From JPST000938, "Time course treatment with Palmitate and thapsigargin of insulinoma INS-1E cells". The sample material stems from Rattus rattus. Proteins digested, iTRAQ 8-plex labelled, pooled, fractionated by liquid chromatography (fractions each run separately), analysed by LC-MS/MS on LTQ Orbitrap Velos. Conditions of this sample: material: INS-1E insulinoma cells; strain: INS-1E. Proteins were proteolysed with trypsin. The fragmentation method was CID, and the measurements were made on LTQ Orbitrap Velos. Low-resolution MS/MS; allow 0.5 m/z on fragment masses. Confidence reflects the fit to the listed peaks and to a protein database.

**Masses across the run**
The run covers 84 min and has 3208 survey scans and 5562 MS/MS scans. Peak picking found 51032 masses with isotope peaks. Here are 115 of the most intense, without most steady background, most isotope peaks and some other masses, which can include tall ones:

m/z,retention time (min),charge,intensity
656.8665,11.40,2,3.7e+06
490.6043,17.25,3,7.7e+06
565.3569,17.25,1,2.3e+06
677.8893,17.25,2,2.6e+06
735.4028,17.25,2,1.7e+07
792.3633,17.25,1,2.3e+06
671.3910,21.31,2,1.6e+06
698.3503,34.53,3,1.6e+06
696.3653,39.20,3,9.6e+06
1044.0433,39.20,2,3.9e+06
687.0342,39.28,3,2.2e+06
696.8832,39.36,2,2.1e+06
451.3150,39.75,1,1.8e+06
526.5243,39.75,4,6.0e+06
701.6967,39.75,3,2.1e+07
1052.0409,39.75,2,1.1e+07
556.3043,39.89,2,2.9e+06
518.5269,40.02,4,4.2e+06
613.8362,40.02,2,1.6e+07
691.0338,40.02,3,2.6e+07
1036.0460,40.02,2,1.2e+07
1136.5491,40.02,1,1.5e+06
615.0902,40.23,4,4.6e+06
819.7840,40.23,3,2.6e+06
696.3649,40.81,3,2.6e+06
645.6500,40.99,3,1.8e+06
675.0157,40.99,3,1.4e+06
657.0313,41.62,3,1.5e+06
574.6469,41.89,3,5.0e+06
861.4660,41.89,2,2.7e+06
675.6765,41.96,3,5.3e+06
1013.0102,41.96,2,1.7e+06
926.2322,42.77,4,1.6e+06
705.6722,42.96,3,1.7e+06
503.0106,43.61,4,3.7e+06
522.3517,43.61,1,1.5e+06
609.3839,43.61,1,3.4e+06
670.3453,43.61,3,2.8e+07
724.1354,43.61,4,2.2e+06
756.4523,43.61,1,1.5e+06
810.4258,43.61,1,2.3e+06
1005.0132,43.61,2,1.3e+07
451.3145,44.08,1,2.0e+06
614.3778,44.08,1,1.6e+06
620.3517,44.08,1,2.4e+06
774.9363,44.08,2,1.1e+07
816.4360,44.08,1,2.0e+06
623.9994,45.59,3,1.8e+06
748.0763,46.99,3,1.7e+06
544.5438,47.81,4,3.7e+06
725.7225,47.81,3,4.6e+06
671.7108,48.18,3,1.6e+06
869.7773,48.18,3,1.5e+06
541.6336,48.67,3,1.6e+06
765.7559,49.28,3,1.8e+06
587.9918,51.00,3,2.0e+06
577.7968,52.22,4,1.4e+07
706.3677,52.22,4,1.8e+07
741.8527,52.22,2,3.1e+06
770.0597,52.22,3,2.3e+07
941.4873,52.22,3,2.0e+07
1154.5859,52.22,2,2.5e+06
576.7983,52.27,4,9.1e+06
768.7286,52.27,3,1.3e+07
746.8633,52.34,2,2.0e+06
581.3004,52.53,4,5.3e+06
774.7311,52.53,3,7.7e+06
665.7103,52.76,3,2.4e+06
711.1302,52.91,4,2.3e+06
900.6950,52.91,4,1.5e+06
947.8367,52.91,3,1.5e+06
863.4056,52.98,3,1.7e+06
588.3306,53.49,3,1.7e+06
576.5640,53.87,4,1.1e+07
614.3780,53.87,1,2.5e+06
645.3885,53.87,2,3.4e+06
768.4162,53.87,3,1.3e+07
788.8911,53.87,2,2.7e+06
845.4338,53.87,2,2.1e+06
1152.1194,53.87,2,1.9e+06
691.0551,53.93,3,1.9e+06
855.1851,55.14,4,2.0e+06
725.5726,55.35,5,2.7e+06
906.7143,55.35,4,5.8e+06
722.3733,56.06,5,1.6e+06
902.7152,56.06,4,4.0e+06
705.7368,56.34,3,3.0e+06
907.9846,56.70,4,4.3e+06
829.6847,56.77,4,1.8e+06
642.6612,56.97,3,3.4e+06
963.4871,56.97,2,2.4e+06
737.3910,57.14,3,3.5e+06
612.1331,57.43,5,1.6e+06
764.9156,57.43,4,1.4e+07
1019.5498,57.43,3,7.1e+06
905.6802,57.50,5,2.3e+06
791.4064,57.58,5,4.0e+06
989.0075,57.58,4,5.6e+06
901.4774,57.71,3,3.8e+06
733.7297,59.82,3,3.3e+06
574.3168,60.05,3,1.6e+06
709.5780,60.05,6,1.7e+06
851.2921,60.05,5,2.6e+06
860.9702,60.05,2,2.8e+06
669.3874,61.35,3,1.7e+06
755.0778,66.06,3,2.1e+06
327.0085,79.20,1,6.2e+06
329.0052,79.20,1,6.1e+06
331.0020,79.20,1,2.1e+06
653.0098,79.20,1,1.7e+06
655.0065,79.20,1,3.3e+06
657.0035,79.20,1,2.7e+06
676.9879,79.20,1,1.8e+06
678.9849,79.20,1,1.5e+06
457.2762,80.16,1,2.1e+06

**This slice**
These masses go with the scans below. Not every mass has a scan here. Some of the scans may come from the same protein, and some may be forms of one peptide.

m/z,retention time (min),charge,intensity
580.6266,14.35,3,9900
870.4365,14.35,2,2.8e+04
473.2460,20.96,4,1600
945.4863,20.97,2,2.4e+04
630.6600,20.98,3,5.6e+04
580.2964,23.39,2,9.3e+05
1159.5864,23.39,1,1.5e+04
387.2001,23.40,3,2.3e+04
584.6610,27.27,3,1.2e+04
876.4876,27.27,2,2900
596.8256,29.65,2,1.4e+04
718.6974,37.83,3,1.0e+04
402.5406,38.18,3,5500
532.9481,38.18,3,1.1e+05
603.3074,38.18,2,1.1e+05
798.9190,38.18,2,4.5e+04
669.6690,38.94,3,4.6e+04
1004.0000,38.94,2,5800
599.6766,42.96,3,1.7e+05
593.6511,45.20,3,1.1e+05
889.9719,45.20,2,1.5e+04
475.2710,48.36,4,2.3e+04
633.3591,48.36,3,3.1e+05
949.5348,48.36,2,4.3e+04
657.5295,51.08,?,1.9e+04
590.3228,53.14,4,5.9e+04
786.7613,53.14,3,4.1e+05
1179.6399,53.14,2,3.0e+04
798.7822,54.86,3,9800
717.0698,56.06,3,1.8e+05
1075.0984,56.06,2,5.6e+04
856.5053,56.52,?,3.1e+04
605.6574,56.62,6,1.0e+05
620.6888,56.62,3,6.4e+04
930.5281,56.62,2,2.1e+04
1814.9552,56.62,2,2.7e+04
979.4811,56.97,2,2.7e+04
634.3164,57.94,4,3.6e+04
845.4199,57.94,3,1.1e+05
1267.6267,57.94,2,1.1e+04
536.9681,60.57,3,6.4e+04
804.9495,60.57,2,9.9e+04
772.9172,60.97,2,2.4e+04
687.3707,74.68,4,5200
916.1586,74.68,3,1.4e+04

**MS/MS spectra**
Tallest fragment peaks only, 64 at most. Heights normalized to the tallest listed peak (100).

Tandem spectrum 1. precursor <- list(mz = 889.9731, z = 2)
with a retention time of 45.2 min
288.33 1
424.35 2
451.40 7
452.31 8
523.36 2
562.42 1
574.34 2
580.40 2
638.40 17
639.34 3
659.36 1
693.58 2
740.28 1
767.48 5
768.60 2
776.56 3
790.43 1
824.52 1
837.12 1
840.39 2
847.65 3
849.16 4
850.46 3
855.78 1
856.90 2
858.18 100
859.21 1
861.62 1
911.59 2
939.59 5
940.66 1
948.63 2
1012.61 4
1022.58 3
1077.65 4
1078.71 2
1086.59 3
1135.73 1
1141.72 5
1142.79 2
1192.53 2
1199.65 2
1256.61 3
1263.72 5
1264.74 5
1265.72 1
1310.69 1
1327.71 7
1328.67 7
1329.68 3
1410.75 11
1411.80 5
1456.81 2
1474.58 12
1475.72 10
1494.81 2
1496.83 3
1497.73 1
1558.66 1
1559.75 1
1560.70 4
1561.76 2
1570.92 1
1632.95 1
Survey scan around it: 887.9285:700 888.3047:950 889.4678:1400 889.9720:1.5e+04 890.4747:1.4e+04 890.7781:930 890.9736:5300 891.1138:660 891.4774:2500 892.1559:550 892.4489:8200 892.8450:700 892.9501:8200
Plausible peptides: {"(itraq8)-FADETAM(ox)LEK(itraq8)": "confident"}
Ions assigned: y1+ 451.40 | y2+ 580.40 | y3+ 693.58 | y5+ 911.59 | y6+ 1012.61 | y7+ 1141.72 | y8+ 1256.61 | y9+ 1327.71 | b1+ 452.31 | b2+ 523.36 | b3+ 638.40 | b4+ 767.48 | b6+ 939.59 | b7+ 1086.59 | b8+ 1199.65 | b9+ 1328.67 | b5-H2O+ 850.46 | a1+ 424.35 | b3+ M+1 639.34 | b4+ M+1 768.60 | b6+ M+1 940.66 | y7+ M+1 1142.79 | b9+ M+1 1329.68

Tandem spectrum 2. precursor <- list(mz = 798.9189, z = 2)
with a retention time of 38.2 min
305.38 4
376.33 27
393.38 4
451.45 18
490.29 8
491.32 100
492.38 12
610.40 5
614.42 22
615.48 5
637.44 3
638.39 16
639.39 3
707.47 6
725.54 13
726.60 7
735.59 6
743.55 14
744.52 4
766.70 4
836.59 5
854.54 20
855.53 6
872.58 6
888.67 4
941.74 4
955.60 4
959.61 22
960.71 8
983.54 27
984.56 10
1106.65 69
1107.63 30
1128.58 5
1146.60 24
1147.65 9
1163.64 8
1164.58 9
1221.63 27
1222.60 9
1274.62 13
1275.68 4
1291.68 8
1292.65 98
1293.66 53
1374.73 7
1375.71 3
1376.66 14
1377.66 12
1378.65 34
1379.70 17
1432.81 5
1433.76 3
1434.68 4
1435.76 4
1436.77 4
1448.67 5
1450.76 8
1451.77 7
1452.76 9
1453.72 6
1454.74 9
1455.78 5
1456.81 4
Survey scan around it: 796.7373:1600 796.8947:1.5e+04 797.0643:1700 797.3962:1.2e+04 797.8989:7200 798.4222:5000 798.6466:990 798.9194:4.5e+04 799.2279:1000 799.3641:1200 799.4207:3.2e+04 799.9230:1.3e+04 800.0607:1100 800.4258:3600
Plausible peptides: {"(itraq8)-ADFSEEYK(itraq8)": "confident"}
Ions assigned: y1+ 451.45 | y2+ 614.42 | y3+ 743.55 | y4+ 872.58 | y5+ 959.61 | y6+ 1106.65 | y7+ 1221.63 | b1+ 376.33 | b2+ 491.32 | b3+ 638.39 | b4+ 725.54 | b5+ 854.54 | b6+ 983.54 | b7+ 1146.60 | b4-H2O+ 707.47 | b5-H2O+ 836.59 | b7-H2O+ 1128.58 | a3+ 610.40 | a6+ 955.60 | b2+ M+1 492.38 | y2+ M+1 615.48 | b3+ M+1 639.39 | b4+ M+1 726.60 | y3+ M+1 744.52 | y5+ M+1 960.71 | b6+ M+1 984.56 | y6+ M+1 1107.63 | b7+ M+1 1147.65 | y7+ M+1 1222.60

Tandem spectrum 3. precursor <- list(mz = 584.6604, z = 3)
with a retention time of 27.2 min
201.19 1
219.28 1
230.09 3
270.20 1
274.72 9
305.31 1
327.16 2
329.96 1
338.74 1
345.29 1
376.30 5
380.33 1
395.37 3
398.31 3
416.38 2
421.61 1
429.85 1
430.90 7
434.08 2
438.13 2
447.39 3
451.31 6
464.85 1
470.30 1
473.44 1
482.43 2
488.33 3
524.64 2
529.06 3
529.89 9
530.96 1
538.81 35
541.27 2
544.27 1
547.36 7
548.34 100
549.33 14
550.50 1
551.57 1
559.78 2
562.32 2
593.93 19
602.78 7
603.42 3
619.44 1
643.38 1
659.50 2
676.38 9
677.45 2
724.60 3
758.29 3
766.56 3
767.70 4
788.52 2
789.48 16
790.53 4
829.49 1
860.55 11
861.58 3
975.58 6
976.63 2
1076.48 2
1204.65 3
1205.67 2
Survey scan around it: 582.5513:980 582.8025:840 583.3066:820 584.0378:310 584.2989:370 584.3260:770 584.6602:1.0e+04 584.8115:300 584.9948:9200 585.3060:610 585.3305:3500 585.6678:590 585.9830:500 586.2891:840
Plausible peptides: {"(itraq8)-AADGGLADTQPK(itraq8)": "confident"}
Ions assigned: y1+ 451.31 | y2+ 548.34 | y2++ 274.72 | b1+ 376.30 | b2+ 447.39 | b3+ 562.32 | b6+ 789.48 | b6++ 395.37 | b7+ 860.55 | b7++ 430.90 | b8+ 975.58 | b8++ 488.33 | b10+ 1204.65 | b10++ 602.78 | b10-H2O++ 593.93 | b9-H2O++ or y7-H2O++ 529.89 | y7++ or b9++ 538.81 | b5+ or y3+ 676.38 | y2+ M+1 549.33 | b6+ M+1 790.53 | b7+ M+1 861.58 | b8+ M+1 976.63 | b10+ M+1 1205.67

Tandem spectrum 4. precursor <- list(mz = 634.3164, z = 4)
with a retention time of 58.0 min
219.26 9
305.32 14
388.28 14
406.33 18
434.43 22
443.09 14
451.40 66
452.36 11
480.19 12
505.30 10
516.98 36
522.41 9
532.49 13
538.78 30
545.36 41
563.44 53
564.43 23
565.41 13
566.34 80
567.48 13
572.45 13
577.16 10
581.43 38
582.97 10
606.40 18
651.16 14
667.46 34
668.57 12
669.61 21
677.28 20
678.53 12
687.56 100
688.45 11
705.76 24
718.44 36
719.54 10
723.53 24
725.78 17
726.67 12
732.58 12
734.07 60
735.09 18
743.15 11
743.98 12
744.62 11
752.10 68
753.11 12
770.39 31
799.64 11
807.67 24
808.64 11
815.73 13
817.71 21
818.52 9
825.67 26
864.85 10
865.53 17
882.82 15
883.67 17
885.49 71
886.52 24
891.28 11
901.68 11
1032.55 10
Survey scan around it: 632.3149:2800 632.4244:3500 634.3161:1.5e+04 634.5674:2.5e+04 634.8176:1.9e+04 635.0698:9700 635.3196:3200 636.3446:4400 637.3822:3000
Plausible peptides: {"(itraq8)-TC(cam)GFDFGGNIIM(ox)FSTDK(itraq8)": "confident"}
Ions assigned: y1+ 451.40 | y3+ 667.46 | y5+ 901.68 | y7++ 581.43 | y10++ 723.53 | y11++ 752.10 | y12++ 825.67 | b1+ 406.33 | b4+ 770.39 | b5+ 885.49 | b6+ 1032.55 | b6++ 516.98 | b10++ 687.56 | b11++ 743.98 | b12++ 817.71 | b2+ or y2+ 566.34 | y1+ M+1 452.36 | y3+ M+1 668.57 | b5+ M+1 886.52

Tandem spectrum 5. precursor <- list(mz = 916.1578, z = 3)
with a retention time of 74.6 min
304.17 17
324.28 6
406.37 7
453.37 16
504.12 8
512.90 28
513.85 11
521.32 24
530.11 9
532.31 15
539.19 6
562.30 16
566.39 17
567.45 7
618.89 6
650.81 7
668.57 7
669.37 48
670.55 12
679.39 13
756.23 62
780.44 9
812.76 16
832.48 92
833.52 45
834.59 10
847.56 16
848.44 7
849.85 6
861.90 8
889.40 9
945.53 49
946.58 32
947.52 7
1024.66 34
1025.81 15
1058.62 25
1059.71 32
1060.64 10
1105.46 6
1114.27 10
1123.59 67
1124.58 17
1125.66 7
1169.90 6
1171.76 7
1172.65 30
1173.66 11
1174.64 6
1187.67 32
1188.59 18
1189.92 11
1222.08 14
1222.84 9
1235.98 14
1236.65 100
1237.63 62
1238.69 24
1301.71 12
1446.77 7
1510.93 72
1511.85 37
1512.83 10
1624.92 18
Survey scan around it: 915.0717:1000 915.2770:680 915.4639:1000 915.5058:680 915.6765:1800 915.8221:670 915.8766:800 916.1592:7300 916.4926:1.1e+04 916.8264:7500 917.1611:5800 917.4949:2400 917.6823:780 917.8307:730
Plausible peptides: {"(itraq8)-TDM(ox)ENLVLPILEILYHVEER": "confident"}
Ions assigned: y2+ 304.17 | y4+ 532.31 | y5+ 669.37 | y6+ 832.48 | y7+ 945.53 | y8+ 1058.62 | y8++ 530.11 | y9+ 1187.67 | y12+ 1510.93 | y12++ 756.23 | y13++ 812.76 | y14++ 861.90 | b1+ 406.37 | b2+ 521.32 | b3+ 668.57 | b6+ 1024.66 | b6++ 512.90 | b7+ 1123.59 | b7++ 562.30 | b8+ 1236.65 | b8++ 618.89 | b10+ 1446.77 | b11++ 780.44 | b18++ 1222.08 | y5+ M+1 670.55 | y6+ M+1 833.52 | y7+ M+1 946.58 | b6+ M+1 1025.81 | b7+ M+1 1124.58 | y9+ M+1 1188.59 | b8+ M+1 1237.63 | y12+ M+1 1511.85

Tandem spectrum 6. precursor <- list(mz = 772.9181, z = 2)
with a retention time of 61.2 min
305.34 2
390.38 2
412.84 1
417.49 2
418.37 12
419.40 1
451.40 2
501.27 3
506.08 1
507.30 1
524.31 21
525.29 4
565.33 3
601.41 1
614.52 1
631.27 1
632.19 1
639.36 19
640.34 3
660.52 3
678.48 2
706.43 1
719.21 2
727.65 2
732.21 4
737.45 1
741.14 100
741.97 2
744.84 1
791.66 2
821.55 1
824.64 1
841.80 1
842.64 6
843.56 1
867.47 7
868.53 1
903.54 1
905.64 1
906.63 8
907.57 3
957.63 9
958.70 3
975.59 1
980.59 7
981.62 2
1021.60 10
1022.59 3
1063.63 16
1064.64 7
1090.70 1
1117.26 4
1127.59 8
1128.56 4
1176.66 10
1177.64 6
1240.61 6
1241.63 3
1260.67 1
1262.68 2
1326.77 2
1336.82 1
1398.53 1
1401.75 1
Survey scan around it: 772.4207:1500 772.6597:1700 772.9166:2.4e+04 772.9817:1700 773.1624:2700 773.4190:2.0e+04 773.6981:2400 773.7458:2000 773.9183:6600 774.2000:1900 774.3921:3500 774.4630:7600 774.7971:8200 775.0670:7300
Plausible peptides: {"(itraq8)-IM(ox)LLDDFTTR": "confident"}
Ions assigned: y4+ 524.31 | y5+ 639.36 | y7+ 867.47 | y8+ 980.59 | y9+ 1127.59 | b1+ 418.37 | b2+ 565.33 | b3+ 678.48 | b4+ 791.66 | b5+ 906.63 | b6+ 1021.60 | b3-H2O+ 660.52 | b1+ M+1 419.40 | y4+ M+1 525.29 | y5+ M+1 640.34 | y7+ M+1 868.53 | b5+ M+1 907.57 | y8+ M+1 981.62 | b6+ M+1 1022.59 | y9+ M+1 1128.56

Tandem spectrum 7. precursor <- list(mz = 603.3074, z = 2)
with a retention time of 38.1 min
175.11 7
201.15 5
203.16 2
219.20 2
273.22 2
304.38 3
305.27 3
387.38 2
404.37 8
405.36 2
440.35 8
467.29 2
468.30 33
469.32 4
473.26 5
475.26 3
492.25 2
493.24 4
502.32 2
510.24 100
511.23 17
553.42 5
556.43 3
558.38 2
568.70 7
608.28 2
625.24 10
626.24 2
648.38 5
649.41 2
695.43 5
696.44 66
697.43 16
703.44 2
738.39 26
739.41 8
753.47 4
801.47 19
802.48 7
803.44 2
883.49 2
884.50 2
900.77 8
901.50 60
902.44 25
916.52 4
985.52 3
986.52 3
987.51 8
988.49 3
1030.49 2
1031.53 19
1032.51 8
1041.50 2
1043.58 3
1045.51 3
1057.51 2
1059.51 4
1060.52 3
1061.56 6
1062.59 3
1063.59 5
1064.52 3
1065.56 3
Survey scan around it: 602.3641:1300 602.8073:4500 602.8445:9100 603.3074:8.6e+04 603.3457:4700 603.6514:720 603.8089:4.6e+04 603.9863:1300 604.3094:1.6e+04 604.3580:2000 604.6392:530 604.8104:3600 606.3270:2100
Plausible peptides: {"(itraq8)-YLDGYDR": "confident"}
Ions assigned: y1+ 175.11 | y4+ 510.24 | y5+ 625.24 | y6+ 738.39 | b1+ 468.30 | b3+ 696.44 | b4+ 753.47 | b5+ 916.52 | b6+ 1031.53 | y4-H2O+ 492.25 | y4-NH3+ 493.24 | y5-NH3+ 608.28 | a1+ 440.35 | a2+ 553.42 | b1+ M+1 469.32 | y4+ M+1 511.23 | y5+ M+1 626.24 | b3+ M+1 697.43 | y6+ M+1 739.41 | b6+ M+1 1032.51

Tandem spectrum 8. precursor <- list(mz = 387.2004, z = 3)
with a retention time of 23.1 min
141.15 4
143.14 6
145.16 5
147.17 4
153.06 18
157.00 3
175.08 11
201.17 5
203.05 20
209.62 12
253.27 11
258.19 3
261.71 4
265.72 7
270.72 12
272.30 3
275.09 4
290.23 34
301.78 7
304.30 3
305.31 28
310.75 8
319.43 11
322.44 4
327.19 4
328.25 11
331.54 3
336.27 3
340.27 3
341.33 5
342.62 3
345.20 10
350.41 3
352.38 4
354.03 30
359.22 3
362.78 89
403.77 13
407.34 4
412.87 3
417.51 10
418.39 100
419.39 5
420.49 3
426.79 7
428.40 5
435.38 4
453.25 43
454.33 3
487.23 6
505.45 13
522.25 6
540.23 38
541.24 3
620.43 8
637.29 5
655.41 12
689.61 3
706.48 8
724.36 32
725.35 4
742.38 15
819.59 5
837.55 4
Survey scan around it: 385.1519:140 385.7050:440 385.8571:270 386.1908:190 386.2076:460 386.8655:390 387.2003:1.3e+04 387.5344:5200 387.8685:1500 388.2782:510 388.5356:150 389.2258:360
Plausible peptides: {"(itraq8)-LSDSYDR": "confident"}
Ions assigned: y1+ 175.08 | y2+ 290.23 | y3+ 453.25 | y4+ 540.23 | y4++ 270.72 | y5+ 655.41 | y5++ 328.25 | y6+ 742.38 | b1+ 418.39 | b2+ 505.45 | b2++ 253.27 | b3+ 620.43 | b3++ 310.75 | y2-H2O+ 272.30 | y5-H2O+ 637.29 | y5-H2O++ 319.43 | y6-H2O++ 362.78 | b4-H2O++ 345.20 | b1+ M+1 419.39 | y3+ M+1 454.33 | y4+ M+1 541.24

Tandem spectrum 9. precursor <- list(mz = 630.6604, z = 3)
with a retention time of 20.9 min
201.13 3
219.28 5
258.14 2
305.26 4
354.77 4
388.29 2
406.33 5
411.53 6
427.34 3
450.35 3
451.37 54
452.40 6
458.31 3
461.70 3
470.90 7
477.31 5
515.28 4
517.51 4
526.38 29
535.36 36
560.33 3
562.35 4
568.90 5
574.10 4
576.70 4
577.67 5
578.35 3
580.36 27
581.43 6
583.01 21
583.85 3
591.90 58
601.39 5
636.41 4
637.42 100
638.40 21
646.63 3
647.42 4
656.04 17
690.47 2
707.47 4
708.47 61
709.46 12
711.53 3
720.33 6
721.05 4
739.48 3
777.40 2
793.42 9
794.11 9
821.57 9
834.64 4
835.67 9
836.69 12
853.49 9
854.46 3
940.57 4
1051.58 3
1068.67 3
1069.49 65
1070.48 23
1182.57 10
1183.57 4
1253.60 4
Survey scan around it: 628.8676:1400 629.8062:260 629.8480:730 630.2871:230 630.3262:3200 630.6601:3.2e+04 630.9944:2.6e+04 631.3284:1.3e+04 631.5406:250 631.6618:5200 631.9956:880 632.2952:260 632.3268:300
Plausible peptides: {"(itraq8)-TAM(ox)DNSEIAGEK(itraq8)": "confident"}
Ions assigned: y1+ 451.37 | y2+ 580.36 | y3+ 637.42 | y4+ 708.47 | y4++ 354.77 | y5+ 821.57 | y10++ 707.47 | b1+ 406.33 | b2+ 477.31 | b4+ 739.48 | b5+ 853.49 | b6+ 940.57 | b6++ 470.90 | b7+ 1069.49 | b7++ 535.36 | b8+ 1182.57 | b8++ 591.90 | b9+ 1253.60 | b10++ 656.04 | b11++ 720.33 | y2-H2O+ 562.35 | y4-H2O+ 690.47 | b7-H2O++ 526.38 | b8-H2O++ 583.01 | y1+ M+1 452.40 | y2+ M+1 581.43 | y3+ M+1 638.40 | y4+ M+1 709.46 | b5+ M+1 854.46 | b7+ M+1 1070.48 | b8+ M+1 1183.57

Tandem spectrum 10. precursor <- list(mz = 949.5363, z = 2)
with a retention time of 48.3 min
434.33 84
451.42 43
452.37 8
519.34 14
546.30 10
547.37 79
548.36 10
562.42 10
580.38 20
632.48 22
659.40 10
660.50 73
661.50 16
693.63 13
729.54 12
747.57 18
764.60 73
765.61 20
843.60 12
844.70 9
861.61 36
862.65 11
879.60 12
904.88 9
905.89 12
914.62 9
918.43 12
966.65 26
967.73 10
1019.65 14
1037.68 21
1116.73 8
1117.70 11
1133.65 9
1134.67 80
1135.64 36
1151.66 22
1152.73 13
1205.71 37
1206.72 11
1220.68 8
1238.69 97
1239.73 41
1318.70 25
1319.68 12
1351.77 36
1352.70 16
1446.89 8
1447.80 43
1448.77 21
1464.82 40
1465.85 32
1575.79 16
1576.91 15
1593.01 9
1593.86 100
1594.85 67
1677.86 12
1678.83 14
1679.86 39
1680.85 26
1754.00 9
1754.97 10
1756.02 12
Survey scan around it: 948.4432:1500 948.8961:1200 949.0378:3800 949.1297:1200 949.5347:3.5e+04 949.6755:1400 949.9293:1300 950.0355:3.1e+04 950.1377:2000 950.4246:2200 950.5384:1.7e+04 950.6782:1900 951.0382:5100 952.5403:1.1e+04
Plausible peptides: {"(itraq8)-ELISNASDALEK(itraq8)": "confident"}
Ions assigned: y1+ 451.42 | y2+ 580.38 | y3+ 693.63 | y4+ 764.60 | y5+ 879.60 | y6+ 966.65 | y7+ 1037.68 | y8+ 1151.66 | y9+ 1238.69 | y10+ 1351.77 | y11+ 1464.82 | b1+ 434.33 | b2+ 547.37 | b3+ 660.50 | b4+ 747.57 | b5+ 861.61 | b7+ 1019.65 | b8+ 1134.67 | b9+ 1205.71 | b10+ 1318.70 | b11+ 1447.80 | y2-H2O+ 562.42 | y8-H2O+ 1133.65 | y9-H2O+ 1220.68 | y11-H2O+ 1446.89 | b4-H2O+ 729.54 | b5-H2O+ 843.60 | b6-H2O+ 914.62 | b8-H2O+ 1116.73 | b8-NH3+ 1117.70 | a3+ 632.48 | a2+ or y7++ 519.34 | y1+ M+1 452.37 | b2+ M+1 548.36 | b3+ M+1 661.50 | y4+ M+1 765.61 | b5+ M+1 862.65 | y6+ M+1 967.73 | b8+ M+1 1135.64 | y8+ M+1 1152.73 | b9+ M+1 1206.72 | y9+ M+1 1239.73 | b10+ M+1 1319.68 | y10+ M+1 1352.70 | b11+ M+1 1448.77 | y11+ M+1 1465.85

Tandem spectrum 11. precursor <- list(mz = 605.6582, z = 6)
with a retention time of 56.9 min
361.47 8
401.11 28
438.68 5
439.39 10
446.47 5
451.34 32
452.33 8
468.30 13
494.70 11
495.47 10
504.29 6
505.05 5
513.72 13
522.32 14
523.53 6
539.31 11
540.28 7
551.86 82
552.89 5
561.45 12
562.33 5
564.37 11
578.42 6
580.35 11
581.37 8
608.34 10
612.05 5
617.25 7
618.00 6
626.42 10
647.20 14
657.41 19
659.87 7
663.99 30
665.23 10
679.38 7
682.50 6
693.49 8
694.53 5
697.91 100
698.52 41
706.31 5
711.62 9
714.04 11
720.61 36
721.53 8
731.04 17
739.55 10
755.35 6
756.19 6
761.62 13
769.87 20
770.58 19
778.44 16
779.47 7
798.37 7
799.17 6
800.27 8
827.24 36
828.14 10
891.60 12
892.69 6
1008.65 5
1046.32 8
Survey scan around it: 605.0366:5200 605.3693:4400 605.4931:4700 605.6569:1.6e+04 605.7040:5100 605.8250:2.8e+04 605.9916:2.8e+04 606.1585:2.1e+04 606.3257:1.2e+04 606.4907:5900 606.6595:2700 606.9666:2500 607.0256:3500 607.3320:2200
Plausible peptides: {"(itraq8)-YASIC(cam)QQNGIVPIVEPEILPDGDHDLK(itraq8)": "confident"}
Ions assigned: y1+ 451.34 | y2+ 564.37 | y3+ 679.38 | y9++ 657.41 | y10++ 714.04 | y11++ 778.44 | y12++ 827.24 | y13++ 891.60 | y16++ 1046.32 | y16+++ 697.91 | y17+++ 731.04 | b1+ 468.30 | b2+ 539.31 | b3+ 626.42 | b4+ 739.55 | b9++ 663.99 | b10++ 720.61 | b3-H2O+ 608.34 | y1+ M+1 452.33

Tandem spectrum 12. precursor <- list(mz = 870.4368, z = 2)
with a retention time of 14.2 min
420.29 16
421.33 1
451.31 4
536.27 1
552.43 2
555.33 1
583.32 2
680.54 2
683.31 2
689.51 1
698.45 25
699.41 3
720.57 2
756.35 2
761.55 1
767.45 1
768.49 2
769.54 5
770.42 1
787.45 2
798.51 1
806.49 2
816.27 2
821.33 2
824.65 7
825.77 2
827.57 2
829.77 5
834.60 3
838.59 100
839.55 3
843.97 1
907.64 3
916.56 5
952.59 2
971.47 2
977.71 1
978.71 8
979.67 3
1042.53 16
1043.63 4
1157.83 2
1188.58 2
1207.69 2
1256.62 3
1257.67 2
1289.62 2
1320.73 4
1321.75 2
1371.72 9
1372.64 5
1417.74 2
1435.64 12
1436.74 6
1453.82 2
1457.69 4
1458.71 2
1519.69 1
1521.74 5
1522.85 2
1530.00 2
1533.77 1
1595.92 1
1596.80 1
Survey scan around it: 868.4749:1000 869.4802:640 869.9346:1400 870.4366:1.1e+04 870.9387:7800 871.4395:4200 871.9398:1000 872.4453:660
Plausible peptides: {"(itraq8)-DYDAM(ox)GSQTK(itraq8)": "confident"}
Ions assigned: y1+ 451.31 | y2+ 552.43 | y5+ 824.65 | y6+ 971.47 | y9+ 1320.73 | b1+ 420.29 | b2+ 583.32 | b3+ 698.45 | b4+ 769.54 | b5+ 916.56 | b8+ 1188.58 | y7+ or b7-H2O+ 1042.53 | b1+ M+1 421.33 | b3+ M+1 699.41 | b4+ M+1 770.42 | y5+ M+1 825.77 | y9+ M+1 1321.75

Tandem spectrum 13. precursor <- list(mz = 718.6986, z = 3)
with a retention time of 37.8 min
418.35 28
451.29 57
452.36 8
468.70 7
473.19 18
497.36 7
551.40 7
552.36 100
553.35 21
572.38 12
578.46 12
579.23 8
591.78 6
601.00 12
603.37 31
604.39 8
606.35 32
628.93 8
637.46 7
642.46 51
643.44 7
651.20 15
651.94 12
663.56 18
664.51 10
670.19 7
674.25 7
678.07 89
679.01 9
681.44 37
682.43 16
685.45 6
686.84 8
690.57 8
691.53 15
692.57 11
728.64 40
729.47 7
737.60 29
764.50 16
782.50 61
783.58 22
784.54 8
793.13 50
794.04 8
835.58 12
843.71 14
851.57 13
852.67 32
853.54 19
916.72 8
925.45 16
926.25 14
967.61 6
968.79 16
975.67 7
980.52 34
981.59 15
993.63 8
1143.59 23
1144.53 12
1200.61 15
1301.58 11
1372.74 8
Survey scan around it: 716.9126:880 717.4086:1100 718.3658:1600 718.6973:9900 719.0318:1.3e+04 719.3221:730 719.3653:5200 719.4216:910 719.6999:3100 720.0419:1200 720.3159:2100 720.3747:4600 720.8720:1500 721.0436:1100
Plausible peptides: {"(itraq8)-LC(cam)GTDEYGTATETK(itraq8)": "confident"}
Ions assigned: y1+ 451.29 | y2+ 552.36 | y3+ 681.44 | y4+ 782.50 | y5+ 853.54 | b1+ 418.35 | b2+ 578.46 | b5+ 851.57 | b6+ 980.52 | b7+ 1143.59 | b7++ 572.38 | b8+ 1200.61 | b8++ 601.00 | b9+ 1301.58 | b9++ 651.20 | b10+ 1372.74 | b10++ 686.84 | b11++ 737.60 | b13++ 852.67 | y4-H2O+ 764.50 | y5-H2O+ 835.58 | y7-H2O+ 993.63 | y7-H2O++ 497.36 | b8-H2O++ 591.78 | b9-H2O++ 642.46 | b10-H2O++ 678.07 | b11-H2O++ 728.64 | b12-H2O++ 793.13 | y1+ M+1 452.36 | y2+ M+1 553.35 | y3+ M+1 682.43 | y4+ M+1 783.58 | b6+ M+1 981.59 | b7+ M+1 1144.53

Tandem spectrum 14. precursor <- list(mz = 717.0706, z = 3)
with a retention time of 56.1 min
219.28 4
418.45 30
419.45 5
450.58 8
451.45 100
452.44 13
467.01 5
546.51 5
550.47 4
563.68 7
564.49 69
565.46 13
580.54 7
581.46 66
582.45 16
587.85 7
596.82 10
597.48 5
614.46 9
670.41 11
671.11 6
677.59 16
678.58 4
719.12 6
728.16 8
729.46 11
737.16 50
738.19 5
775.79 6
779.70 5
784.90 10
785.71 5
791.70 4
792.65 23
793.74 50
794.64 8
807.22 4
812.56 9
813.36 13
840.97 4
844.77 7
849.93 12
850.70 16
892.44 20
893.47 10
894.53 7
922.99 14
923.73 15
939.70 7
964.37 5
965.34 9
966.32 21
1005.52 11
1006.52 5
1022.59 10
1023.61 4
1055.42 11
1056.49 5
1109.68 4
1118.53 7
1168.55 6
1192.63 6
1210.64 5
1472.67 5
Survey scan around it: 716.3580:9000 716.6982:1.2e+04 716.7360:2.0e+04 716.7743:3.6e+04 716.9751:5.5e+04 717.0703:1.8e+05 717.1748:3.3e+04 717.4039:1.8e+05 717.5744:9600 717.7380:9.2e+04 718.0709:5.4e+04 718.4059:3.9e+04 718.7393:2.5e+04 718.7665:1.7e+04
Plausible peptides: {"(itraq8)-LYPTDQSTFDLLK(itraq8)": "confident"}
Ions assigned: y1+ 451.45 | y2+ 564.49 | y3+ 677.59 | y4+ 792.65 | y5+ 939.70 | b1+ 418.45 | b2+ 581.46 | b4+ 779.70 | b6+ 1022.59 | b7+ 1109.68 | b8+ 1210.64 | b10+ 1472.67 | b10++ 737.16 | b11++ 793.74 | b12++ 849.93 | b8-H2O+ 1192.63 | b8-H2O++ 596.82 | b9-H2O++ 670.41 | y11++ or b11-H2O++ 784.90 | b1+ M+1 419.45 | y1+ M+1 452.44 | y2+ M+1 565.46 | b2+ M+1 582.45 | b6+ M+1 1023.61

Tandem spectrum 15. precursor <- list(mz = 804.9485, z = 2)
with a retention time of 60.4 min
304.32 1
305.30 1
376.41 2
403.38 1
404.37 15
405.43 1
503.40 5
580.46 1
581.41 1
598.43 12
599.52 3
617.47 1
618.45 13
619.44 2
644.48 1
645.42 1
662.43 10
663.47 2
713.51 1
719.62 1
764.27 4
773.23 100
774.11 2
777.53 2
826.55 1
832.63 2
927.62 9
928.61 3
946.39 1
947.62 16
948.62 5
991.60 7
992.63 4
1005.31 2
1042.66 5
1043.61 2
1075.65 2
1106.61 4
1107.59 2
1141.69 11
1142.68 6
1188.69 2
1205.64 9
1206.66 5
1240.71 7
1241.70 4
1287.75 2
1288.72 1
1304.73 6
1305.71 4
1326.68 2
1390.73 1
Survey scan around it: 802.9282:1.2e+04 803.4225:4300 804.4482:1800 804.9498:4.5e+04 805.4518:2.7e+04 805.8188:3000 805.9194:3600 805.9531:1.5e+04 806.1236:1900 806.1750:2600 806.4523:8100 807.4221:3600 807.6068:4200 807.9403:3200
Plausible peptides: {"(itraq8)-VVDTIDQLVM(ox)R": "confident"}
Ions assigned: y5+ 662.43 | y8+ 991.60 | y9+ 1106.61 | y10+ 1205.64 | b1+ 404.37 | b2+ 503.40 | b3+ 618.45 | b5+ 832.63 | b6+ 947.62 | b7+ 1075.65 | b9+ 1287.75 | a1+ 376.41 | b1+ M+1 405.43 | b3+ M+1 619.44 | y5+ M+1 663.47 | b6+ M+1 948.62 | y8+ M+1 992.63 | y9+ M+1 1107.59 | y10+ M+1 1206.66 | b9+ M+1 1288.72

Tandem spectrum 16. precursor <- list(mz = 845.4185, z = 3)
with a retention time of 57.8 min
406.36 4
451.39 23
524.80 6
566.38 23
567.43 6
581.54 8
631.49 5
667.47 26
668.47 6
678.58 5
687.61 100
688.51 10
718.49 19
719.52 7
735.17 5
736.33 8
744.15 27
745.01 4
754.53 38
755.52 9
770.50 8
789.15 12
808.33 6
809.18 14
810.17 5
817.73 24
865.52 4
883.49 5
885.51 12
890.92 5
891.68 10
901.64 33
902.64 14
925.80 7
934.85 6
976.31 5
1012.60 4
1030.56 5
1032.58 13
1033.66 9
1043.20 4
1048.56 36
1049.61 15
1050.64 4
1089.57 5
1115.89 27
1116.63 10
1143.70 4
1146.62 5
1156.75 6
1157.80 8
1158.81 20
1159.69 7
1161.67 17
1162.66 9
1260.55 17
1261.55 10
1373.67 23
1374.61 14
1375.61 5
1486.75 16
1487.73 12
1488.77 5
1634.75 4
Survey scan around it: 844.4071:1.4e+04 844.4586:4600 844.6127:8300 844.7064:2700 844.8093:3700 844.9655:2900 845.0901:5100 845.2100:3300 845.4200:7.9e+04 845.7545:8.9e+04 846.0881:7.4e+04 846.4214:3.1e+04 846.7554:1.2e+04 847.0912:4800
Same neutral mass as scan 4, in a different charge state and at about the same time. The peaks in common include that scan's b6+, b10++, b11++, b12++, y1+, y3+, y5+ and y7++.
Plausible peptides: {"(itraq8)-TC(cam)GFDFGGNIIM(ox)FSTDK(itraq8)": "confident"}
Ions assigned: y1+ 451.39 | y3+ 667.47 | y4+ 754.53 | y5+ 901.64 | y6+ 1048.56 | y6++ 524.80 | y7+ 1161.67 | y7++ 581.54 | b1+ 406.36 | b4+ 770.50 | b5+ 885.51 | b6+ 1032.58 | b7+ 1089.57 | b8+ 1146.62 | b9+ 1260.55 | b10+ 1373.67 | b10++ 687.61 | b11+ 1486.75 | b11++ 744.15 | b12++ 817.73 | b13++ 890.92 | y6-H2O+ 1030.56 | y7-H2O+ 1143.70 | b10-H2O++ 678.58 | b11-H2O++ 735.17 | y2+ or b2+ 566.38 | y3+ M+1 668.47 | y4+ M+1 755.52 | y5+ M+1 902.64 | b6+ M+1 1033.66 | y6+ M+1 1049.61 | y7+ M+1 1162.66 | b9+ M+1 1261.55 | b10+ M+1 1374.61 | b11+ M+1 1487.73

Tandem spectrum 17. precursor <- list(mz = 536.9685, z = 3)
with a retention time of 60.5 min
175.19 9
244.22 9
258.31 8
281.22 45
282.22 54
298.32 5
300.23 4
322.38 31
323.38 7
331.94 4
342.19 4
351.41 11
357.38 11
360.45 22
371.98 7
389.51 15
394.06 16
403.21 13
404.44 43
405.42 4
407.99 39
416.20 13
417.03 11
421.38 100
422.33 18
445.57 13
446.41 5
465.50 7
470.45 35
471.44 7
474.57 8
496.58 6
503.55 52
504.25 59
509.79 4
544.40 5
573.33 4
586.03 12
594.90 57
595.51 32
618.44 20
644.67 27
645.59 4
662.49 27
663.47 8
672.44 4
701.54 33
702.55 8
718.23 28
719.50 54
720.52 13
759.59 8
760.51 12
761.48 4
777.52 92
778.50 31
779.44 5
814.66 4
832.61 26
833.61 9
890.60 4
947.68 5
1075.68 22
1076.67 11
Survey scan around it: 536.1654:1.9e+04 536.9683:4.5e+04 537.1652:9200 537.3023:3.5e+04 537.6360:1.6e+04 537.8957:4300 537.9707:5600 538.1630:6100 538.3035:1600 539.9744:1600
Same neutral mass as scan 15, in a different charge state and at about the same time. Shared peaks include scan 15's b1+, b2+, b3+, b5+, b6+, b7+ and y5+.
Plausible peptides: {"(itraq8)-VVDTIDQLVM(ox)R": "confident"}
Ions assigned: y1+ 175.19 | y2+ 322.38 | y3+ 421.38 | y5+ 662.49 | y5++ 331.94 | y6+ 777.52 | y6++ 389.51 | y7+ 890.60 | y8++ 496.58 | b1+ 404.44 | b2+ 503.55 | b3+ 618.44 | b4+ 719.50 | b4++ 360.45 | b5+ 832.61 | b6+ 947.68 | b6++ 474.57 | b7+ 1075.68 | b8++ 594.90 | b9++ 644.67 | b10++ 718.23 | y6-H2O+ 759.59 | y6-NH3+ 760.51 | b4-H2O+ 701.54 | b5-H2O+ 814.66 | b5-H2O++ 407.99 | b6-H2O++ 465.50 | b8-H2O++ 586.03 | b1+ M+1 405.42 | y3+ M+1 422.33 | y5+ M+1 663.47 | b4-H2O+ M+1 702.55 | b4+ M+1 720.52 | y6-NH3+ M+1 761.48 | y6+ M+1 778.50 | b5+ M+1 833.61 | b7+ M+1 1076.67

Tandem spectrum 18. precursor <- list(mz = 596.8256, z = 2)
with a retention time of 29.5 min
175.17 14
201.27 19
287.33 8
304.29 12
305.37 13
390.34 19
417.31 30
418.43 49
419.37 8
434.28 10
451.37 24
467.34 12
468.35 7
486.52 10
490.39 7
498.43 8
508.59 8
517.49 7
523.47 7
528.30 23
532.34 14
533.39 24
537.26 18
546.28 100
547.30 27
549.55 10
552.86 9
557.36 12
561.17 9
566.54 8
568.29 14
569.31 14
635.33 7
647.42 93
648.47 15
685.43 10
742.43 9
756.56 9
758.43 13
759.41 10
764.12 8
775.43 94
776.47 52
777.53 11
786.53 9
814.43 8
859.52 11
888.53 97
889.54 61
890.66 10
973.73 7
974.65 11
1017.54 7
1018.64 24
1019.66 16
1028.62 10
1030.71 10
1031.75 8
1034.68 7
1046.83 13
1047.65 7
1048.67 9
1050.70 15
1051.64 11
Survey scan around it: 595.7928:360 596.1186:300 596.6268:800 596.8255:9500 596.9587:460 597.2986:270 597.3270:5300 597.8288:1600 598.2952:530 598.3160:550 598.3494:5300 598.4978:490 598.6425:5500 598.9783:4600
Plausible peptides: {"(itraq8)-INDEIER": "confident"}
Ions assigned: y1+ 175.17 | y2+ 304.29 | y3+ 417.31 | y4+ 546.28 | y6+ 775.43 | b1+ 418.43 | b2+ 532.34 | b3+ 647.42 | b6+ 1018.64 | y4-H2O+ 528.30 | a1+ 390.34 | b4-H2O+ or y6-NH3+ 758.43 | b1+ M+1 419.37 | y4+ M+1 547.30 | b3+ M+1 648.47 | b6+ M+1 1019.66

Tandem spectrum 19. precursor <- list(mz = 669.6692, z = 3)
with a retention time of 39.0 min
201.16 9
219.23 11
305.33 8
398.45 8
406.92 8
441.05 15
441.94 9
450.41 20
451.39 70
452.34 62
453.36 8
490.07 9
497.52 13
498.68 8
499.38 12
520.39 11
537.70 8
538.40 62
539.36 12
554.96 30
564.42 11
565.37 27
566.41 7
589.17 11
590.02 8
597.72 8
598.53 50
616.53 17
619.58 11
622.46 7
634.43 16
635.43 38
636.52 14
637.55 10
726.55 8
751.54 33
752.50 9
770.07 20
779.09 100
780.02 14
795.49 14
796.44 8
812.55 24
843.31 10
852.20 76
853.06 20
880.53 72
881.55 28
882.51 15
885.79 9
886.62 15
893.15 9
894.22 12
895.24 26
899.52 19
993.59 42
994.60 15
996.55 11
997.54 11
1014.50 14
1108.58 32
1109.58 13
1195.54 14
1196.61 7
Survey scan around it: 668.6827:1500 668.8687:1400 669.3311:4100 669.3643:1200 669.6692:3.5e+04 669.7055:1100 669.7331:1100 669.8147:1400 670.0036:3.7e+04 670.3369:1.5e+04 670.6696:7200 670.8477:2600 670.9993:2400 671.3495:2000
Plausible peptides: {"(itraq8)-M(ox)LGEELDSC(cam)NSK(itraq8)": "confident"}
Ions assigned: y1+ 451.39 | y2+ 538.40 | y4+ 812.55 | y4++ 406.92 | y5+ 899.52 | y5++ 450.41 | y6+ 1014.50 | y7++ 564.42 | b2+ 565.37 | b3+ 622.46 | b4+ 751.54 | b5+ 880.53 | b6+ 993.59 | b6++ 497.52 | b7+ 1108.58 | b7++ 554.96 | b8+ 1195.54 | b8++ 598.53 | b11++ 779.09 | y2-H2O+ 520.39 | y3-H2O+ 634.43 | y3-NH3+ 635.43 | y4-NH3+ 795.49 | y6-H2O+ 996.55 | y6-NH3+ 997.54 | b10-H2O++ 726.55 | y2+ M+1 539.36 | b2+ M+1 566.41 | y3-NH3+ M+1 636.52 | b4+ M+1 752.50 | y4-NH3+ M+1 796.44 | b6+ M+1 994.60 | b7+ M+1 1109.58 | b8+ M+1 1196.61

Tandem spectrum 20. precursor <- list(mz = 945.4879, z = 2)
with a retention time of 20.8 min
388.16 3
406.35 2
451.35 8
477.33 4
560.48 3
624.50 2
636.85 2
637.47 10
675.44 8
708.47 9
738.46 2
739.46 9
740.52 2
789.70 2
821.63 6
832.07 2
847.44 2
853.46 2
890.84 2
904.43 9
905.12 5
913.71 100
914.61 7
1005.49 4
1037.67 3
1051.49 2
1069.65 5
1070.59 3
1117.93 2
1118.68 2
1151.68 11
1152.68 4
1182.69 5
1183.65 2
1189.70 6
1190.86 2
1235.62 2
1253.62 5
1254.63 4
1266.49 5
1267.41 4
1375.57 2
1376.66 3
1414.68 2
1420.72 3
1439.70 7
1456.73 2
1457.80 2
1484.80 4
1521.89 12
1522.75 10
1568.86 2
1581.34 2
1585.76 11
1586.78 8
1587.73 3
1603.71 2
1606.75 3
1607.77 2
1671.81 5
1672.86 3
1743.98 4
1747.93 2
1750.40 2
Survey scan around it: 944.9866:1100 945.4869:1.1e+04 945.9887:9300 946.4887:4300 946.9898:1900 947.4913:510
The same neutral mass as scan 9, in a different charge state and at about the same time. Recurring here: that scan's b5+, b7+, b8+, b9+, y1+, y3+, y4+ and y5+.
Plausible peptides: {"(itraq8)-TAM(ox)DNSEIAGEK(itraq8)": "confident"}
Ions assigned: y1+ 451.35 | y3+ 637.47 | y4+ 708.47 | y5+ 821.63 | y7+ 1037.67 | y8+ 1151.68 | y11+ 1484.80 | b1+ 406.35 | b2+ 477.33 | b4+ 739.46 | b5+ 853.46 | b7+ 1069.65 | b8+ 1182.69 | b9+ 1253.62 | b11+ 1439.70 | b7-H2O+ 1051.49 | b9-H2O+ 1235.62 | b4+ M+1 740.52 | b7+ M+1 1070.59 | y8+ M+1 1152.68 | b8+ M+1 1183.65 | b9+ M+1 1254.63

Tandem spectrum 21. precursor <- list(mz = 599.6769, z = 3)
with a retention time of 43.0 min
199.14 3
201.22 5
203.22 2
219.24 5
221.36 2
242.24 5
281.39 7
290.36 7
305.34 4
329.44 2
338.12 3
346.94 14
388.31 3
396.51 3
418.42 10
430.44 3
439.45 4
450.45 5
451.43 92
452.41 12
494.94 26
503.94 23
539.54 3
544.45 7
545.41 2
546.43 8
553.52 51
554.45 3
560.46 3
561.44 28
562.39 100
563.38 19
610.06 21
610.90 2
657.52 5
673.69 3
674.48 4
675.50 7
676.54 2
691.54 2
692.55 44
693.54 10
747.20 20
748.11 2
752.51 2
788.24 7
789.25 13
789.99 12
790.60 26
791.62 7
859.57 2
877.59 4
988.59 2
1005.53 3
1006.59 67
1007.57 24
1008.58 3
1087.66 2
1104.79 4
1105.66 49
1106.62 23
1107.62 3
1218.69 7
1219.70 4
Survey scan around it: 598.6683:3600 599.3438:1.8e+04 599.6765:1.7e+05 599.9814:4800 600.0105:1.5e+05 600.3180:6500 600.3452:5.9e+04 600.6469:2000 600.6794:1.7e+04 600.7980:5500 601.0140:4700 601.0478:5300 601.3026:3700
Plausible peptides: {"(itraq8)-LQEDSEVLQK(itraq8)": "confident"}
Ions assigned: y1+ 451.43 | y2++ 290.36 | y3+ 692.55 | y3++ 346.94 | y4++ 396.51 | b1+ 418.42 | b2+ 546.43 | b4+ 790.60 | b5+ 877.59 | b5++ 439.45 | b6+ 1006.59 | b6++ 503.94 | b7+ 1105.66 | b7++ 553.52 | b8+ 1218.69 | b8++ 610.06 | y2-H2O+ 561.44 | b3-H2O+ 657.52 | b5-H2O+ 859.57 | b5-H2O++ 430.44 | b6-H2O+ 988.59 | b6-H2O++ 494.94 | b7-H2O+ 1087.66 | b7-H2O++ 544.45 | y1+ M+1 452.41 | y3+ M+1 693.54 | b6+ M+1 1007.57 | b7+ M+1 1106.62 | b8+ M+1 1219.70

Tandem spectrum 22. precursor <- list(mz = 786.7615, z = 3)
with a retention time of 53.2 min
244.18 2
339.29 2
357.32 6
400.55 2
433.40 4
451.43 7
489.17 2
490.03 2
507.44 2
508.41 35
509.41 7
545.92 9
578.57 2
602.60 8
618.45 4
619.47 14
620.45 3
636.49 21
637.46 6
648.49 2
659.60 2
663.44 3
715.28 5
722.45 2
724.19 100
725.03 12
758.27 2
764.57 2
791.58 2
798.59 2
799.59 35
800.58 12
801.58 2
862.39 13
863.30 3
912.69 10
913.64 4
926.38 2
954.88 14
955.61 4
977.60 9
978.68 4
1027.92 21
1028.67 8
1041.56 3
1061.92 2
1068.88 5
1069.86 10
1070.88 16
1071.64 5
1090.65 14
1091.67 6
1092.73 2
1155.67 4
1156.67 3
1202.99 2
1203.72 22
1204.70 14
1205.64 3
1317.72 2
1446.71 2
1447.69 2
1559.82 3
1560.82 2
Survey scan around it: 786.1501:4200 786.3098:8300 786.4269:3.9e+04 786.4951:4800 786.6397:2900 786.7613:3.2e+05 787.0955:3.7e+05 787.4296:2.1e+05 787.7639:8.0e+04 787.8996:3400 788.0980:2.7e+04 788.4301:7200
Plausible peptides: {"(itraq8)-QTEQADLINELYQGK(itraq8)": "confident"}
Ions assigned: y1+ 451.43 | y2+ 508.41 | y3+ 636.49 | y4+ 799.59 | y5+ 912.69 | y6+ 1041.56 | y7+ 1155.67 | b3+ 663.44 | b4+ 791.58 | b6+ 977.60 | b7+ 1090.65 | b7++ 545.92 | b8+ 1203.72 | b8++ 602.60 | b9+ 1317.72 | b9++ 659.60 | b10++ 724.19 | b11+ 1559.82 | y3-H2O+ 618.45 | y3-NH3+ 619.47 | b12++ or b5+ 862.39 | b14++ or y14-H2O++ 954.88 | y2+ M+1 509.41 | y3-NH3+ M+1 620.45 | y3+ M+1 637.46 | y4+ M+1 800.58 | y5+ M+1 913.64 | b6+ M+1 978.68 | b7+ M+1 1091.67 | y7+ M+1 1156.67 | b8+ M+1 1204.70 | b11+ M+1 1560.82

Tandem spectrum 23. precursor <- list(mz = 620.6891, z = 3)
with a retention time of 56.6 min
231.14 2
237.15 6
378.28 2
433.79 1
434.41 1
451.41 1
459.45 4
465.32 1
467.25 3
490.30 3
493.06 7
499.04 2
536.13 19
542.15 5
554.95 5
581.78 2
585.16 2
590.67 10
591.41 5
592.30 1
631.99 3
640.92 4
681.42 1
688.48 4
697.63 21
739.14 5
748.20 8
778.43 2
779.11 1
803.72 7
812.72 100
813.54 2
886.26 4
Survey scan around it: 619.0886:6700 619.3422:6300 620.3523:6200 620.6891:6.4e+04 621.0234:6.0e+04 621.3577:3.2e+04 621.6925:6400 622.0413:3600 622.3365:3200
Plausible peptides: {"(itraq8)-EK(itraq8)LEATITEFA": "confident"}
Ions assigned: y2+ 237.15 | y4+ 467.25 | y6+ 681.42 | b3++ 490.30 | b4++ 554.95 | b5++ 590.67 | b6++ 640.92 | b7++ 697.63 | b8++ 748.20 | b9++ 812.72 | b10++ 886.26 | b6-H2O++ 631.99 | b7-H2O++ 688.48 | b8-H2O++ 739.14

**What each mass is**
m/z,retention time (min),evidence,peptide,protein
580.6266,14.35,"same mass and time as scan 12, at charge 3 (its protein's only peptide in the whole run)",(itraq8)-DYDAM(ox)GSQTK(itraq8),Ruvbl2 (rests on one peptide)
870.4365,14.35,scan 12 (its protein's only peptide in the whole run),(itraq8)-DYDAM(ox)GSQTK(itraq8),Ruvbl2 (rests on one peptide)
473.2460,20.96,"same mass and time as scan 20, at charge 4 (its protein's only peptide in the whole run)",(itraq8)-TAM(ox)DNSEIAGEK(itraq8),Immt (rests on one peptide)
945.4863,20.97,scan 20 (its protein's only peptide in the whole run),(itraq8)-TAM(ox)DNSEIAGEK(itraq8),Immt (rests on one peptide)
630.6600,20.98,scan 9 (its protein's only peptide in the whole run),(itraq8)-TAM(ox)DNSEIAGEK(itraq8),Immt (rests on one peptide)
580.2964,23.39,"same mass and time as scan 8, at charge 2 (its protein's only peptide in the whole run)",(itraq8)-LSDSYDR,Pbld (rests on one peptide)
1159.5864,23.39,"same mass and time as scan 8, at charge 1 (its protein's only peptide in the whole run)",(itraq8)-LSDSYDR,Pbld (rests on one peptide)
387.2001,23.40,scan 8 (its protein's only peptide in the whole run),(itraq8)-LSDSYDR,Pbld (rests on one peptide)
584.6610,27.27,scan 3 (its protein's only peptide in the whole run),(itraq8)-AADGGLADTQPK(itraq8),Tcf3 (rests on one peptide)
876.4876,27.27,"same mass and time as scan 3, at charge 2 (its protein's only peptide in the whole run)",(itraq8)-AADGGLADTQPK(itraq8),Tcf3 (rests on one peptide)
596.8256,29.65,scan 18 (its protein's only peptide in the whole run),(itraq8)-INDEIER,Gnaq (rests on one peptide)
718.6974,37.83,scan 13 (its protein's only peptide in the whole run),(itraq8)-LC(cam)GTDEYGTATETK(itraq8),Mars1 (rests on one peptide)
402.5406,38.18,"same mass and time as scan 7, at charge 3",(itraq8)-YLDGYDR,Anp32a (or a close relative)
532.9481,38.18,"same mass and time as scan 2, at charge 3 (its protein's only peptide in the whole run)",(itraq8)-ADFSEEYK(itraq8),Cnp (rests on one peptide)
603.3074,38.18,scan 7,(itraq8)-YLDGYDR,Anp32a (or a close relative)
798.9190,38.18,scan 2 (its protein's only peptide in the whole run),(itraq8)-ADFSEEYK(itraq8),Cnp (rests on one peptide)
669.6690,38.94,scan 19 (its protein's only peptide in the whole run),(itraq8)-M(ox)LGEELDSC(cam)NSK(itraq8),Syne1 (rests on one peptide)
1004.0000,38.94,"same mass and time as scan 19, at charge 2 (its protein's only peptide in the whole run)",(itraq8)-M(ox)LGEELDSC(cam)NSK(itraq8),Syne1 (rests on one peptide)
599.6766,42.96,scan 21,(itraq8)-LQEDSEVLQK(itraq8),Qtrt2
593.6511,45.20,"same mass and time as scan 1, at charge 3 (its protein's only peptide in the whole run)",(itraq8)-FADETAM(ox)LEK(itraq8),Prorsd1 (rests on one peptide)
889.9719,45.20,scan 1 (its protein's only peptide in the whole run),(itraq8)-FADETAM(ox)LEK(itraq8),Prorsd1 (rests on one peptide)
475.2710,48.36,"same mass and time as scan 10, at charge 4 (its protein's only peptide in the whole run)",(itraq8)-ELISNASDALEK(itraq8),Trap1 (rests on one peptide)
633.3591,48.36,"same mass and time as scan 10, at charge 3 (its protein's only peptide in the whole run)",(itraq8)-ELISNASDALEK(itraq8),Trap1 (rests on one peptide)
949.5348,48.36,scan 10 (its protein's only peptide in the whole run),(itraq8)-ELISNASDALEK(itraq8),Trap1 (rests on one peptide)
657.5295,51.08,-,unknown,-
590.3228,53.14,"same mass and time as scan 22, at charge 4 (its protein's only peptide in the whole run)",(itraq8)-QTEQADLINELYQGK(itraq8),Usp47 (rests on one peptide)
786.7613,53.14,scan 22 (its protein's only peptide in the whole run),(itraq8)-QTEQADLINELYQGK(itraq8),Usp47 (rests on one peptide)
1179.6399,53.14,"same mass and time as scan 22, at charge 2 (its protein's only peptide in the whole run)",(itraq8)-QTEQADLINELYQGK(itraq8),Usp47 (rests on one peptide)
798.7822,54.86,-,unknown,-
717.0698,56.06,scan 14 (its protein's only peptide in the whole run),(itraq8)-LYPTDQSTFDLLK(itraq8),Nr3c1 (rests on one peptide)
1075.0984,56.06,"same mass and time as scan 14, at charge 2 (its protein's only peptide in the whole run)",(itraq8)-LYPTDQSTFDLLK(itraq8),Nr3c1 (rests on one peptide)
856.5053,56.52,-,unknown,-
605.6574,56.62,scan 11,(itraq8)-YASIC(cam)QQNGIVPIVEPEILPDGDHDLK(itraq8),Aldoa (or a close relative)
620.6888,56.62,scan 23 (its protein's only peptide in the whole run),(itraq8)-EK(itraq8)LEATITEFA,Txn (rests on one peptide)
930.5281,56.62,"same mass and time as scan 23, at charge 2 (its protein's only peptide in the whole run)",(itraq8)-EK(itraq8)LEATITEFA,Txn (rests on one peptide)
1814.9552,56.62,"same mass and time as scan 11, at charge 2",(itraq8)-YASIC(cam)QQNGIVPIVEPEILPDGDHDLK(itraq8),Aldoa (or a close relative)
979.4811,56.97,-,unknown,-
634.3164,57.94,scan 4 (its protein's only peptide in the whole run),(itraq8)-TC(cam)GFDFGGNIIM(ox)FSTDK(itraq8),Eif3i (rests on one peptide)
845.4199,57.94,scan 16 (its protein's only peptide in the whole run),(itraq8)-TC(cam)GFDFGGNIIM(ox)FSTDK(itraq8),Eif3i (rests on one peptide)
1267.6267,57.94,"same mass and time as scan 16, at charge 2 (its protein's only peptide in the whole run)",(itraq8)-TC(cam)GFDFGGNIIM(ox)FSTDK(itraq8),Eif3i (rests on one peptide)
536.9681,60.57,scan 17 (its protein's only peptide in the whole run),(itraq8)-VVDTIDQLVM(ox)R,Sugp2 (rests on one peptide)
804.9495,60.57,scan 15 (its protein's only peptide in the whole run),(itraq8)-VVDTIDQLVM(ox)R,Sugp2 (rests on one peptide)
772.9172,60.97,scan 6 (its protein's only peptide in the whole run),(itraq8)-IM(ox)LLDDFTTR,Stxbp3 (rests on one peptide)
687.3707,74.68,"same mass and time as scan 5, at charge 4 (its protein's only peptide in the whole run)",(itraq8)-TDM(ox)ENLVLPILEILYHVEER,Dym (rests on one peptide)
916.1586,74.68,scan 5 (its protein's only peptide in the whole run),(itraq8)-TDM(ox)ENLVLPILEILYHVEER,Dym (rests on one peptide)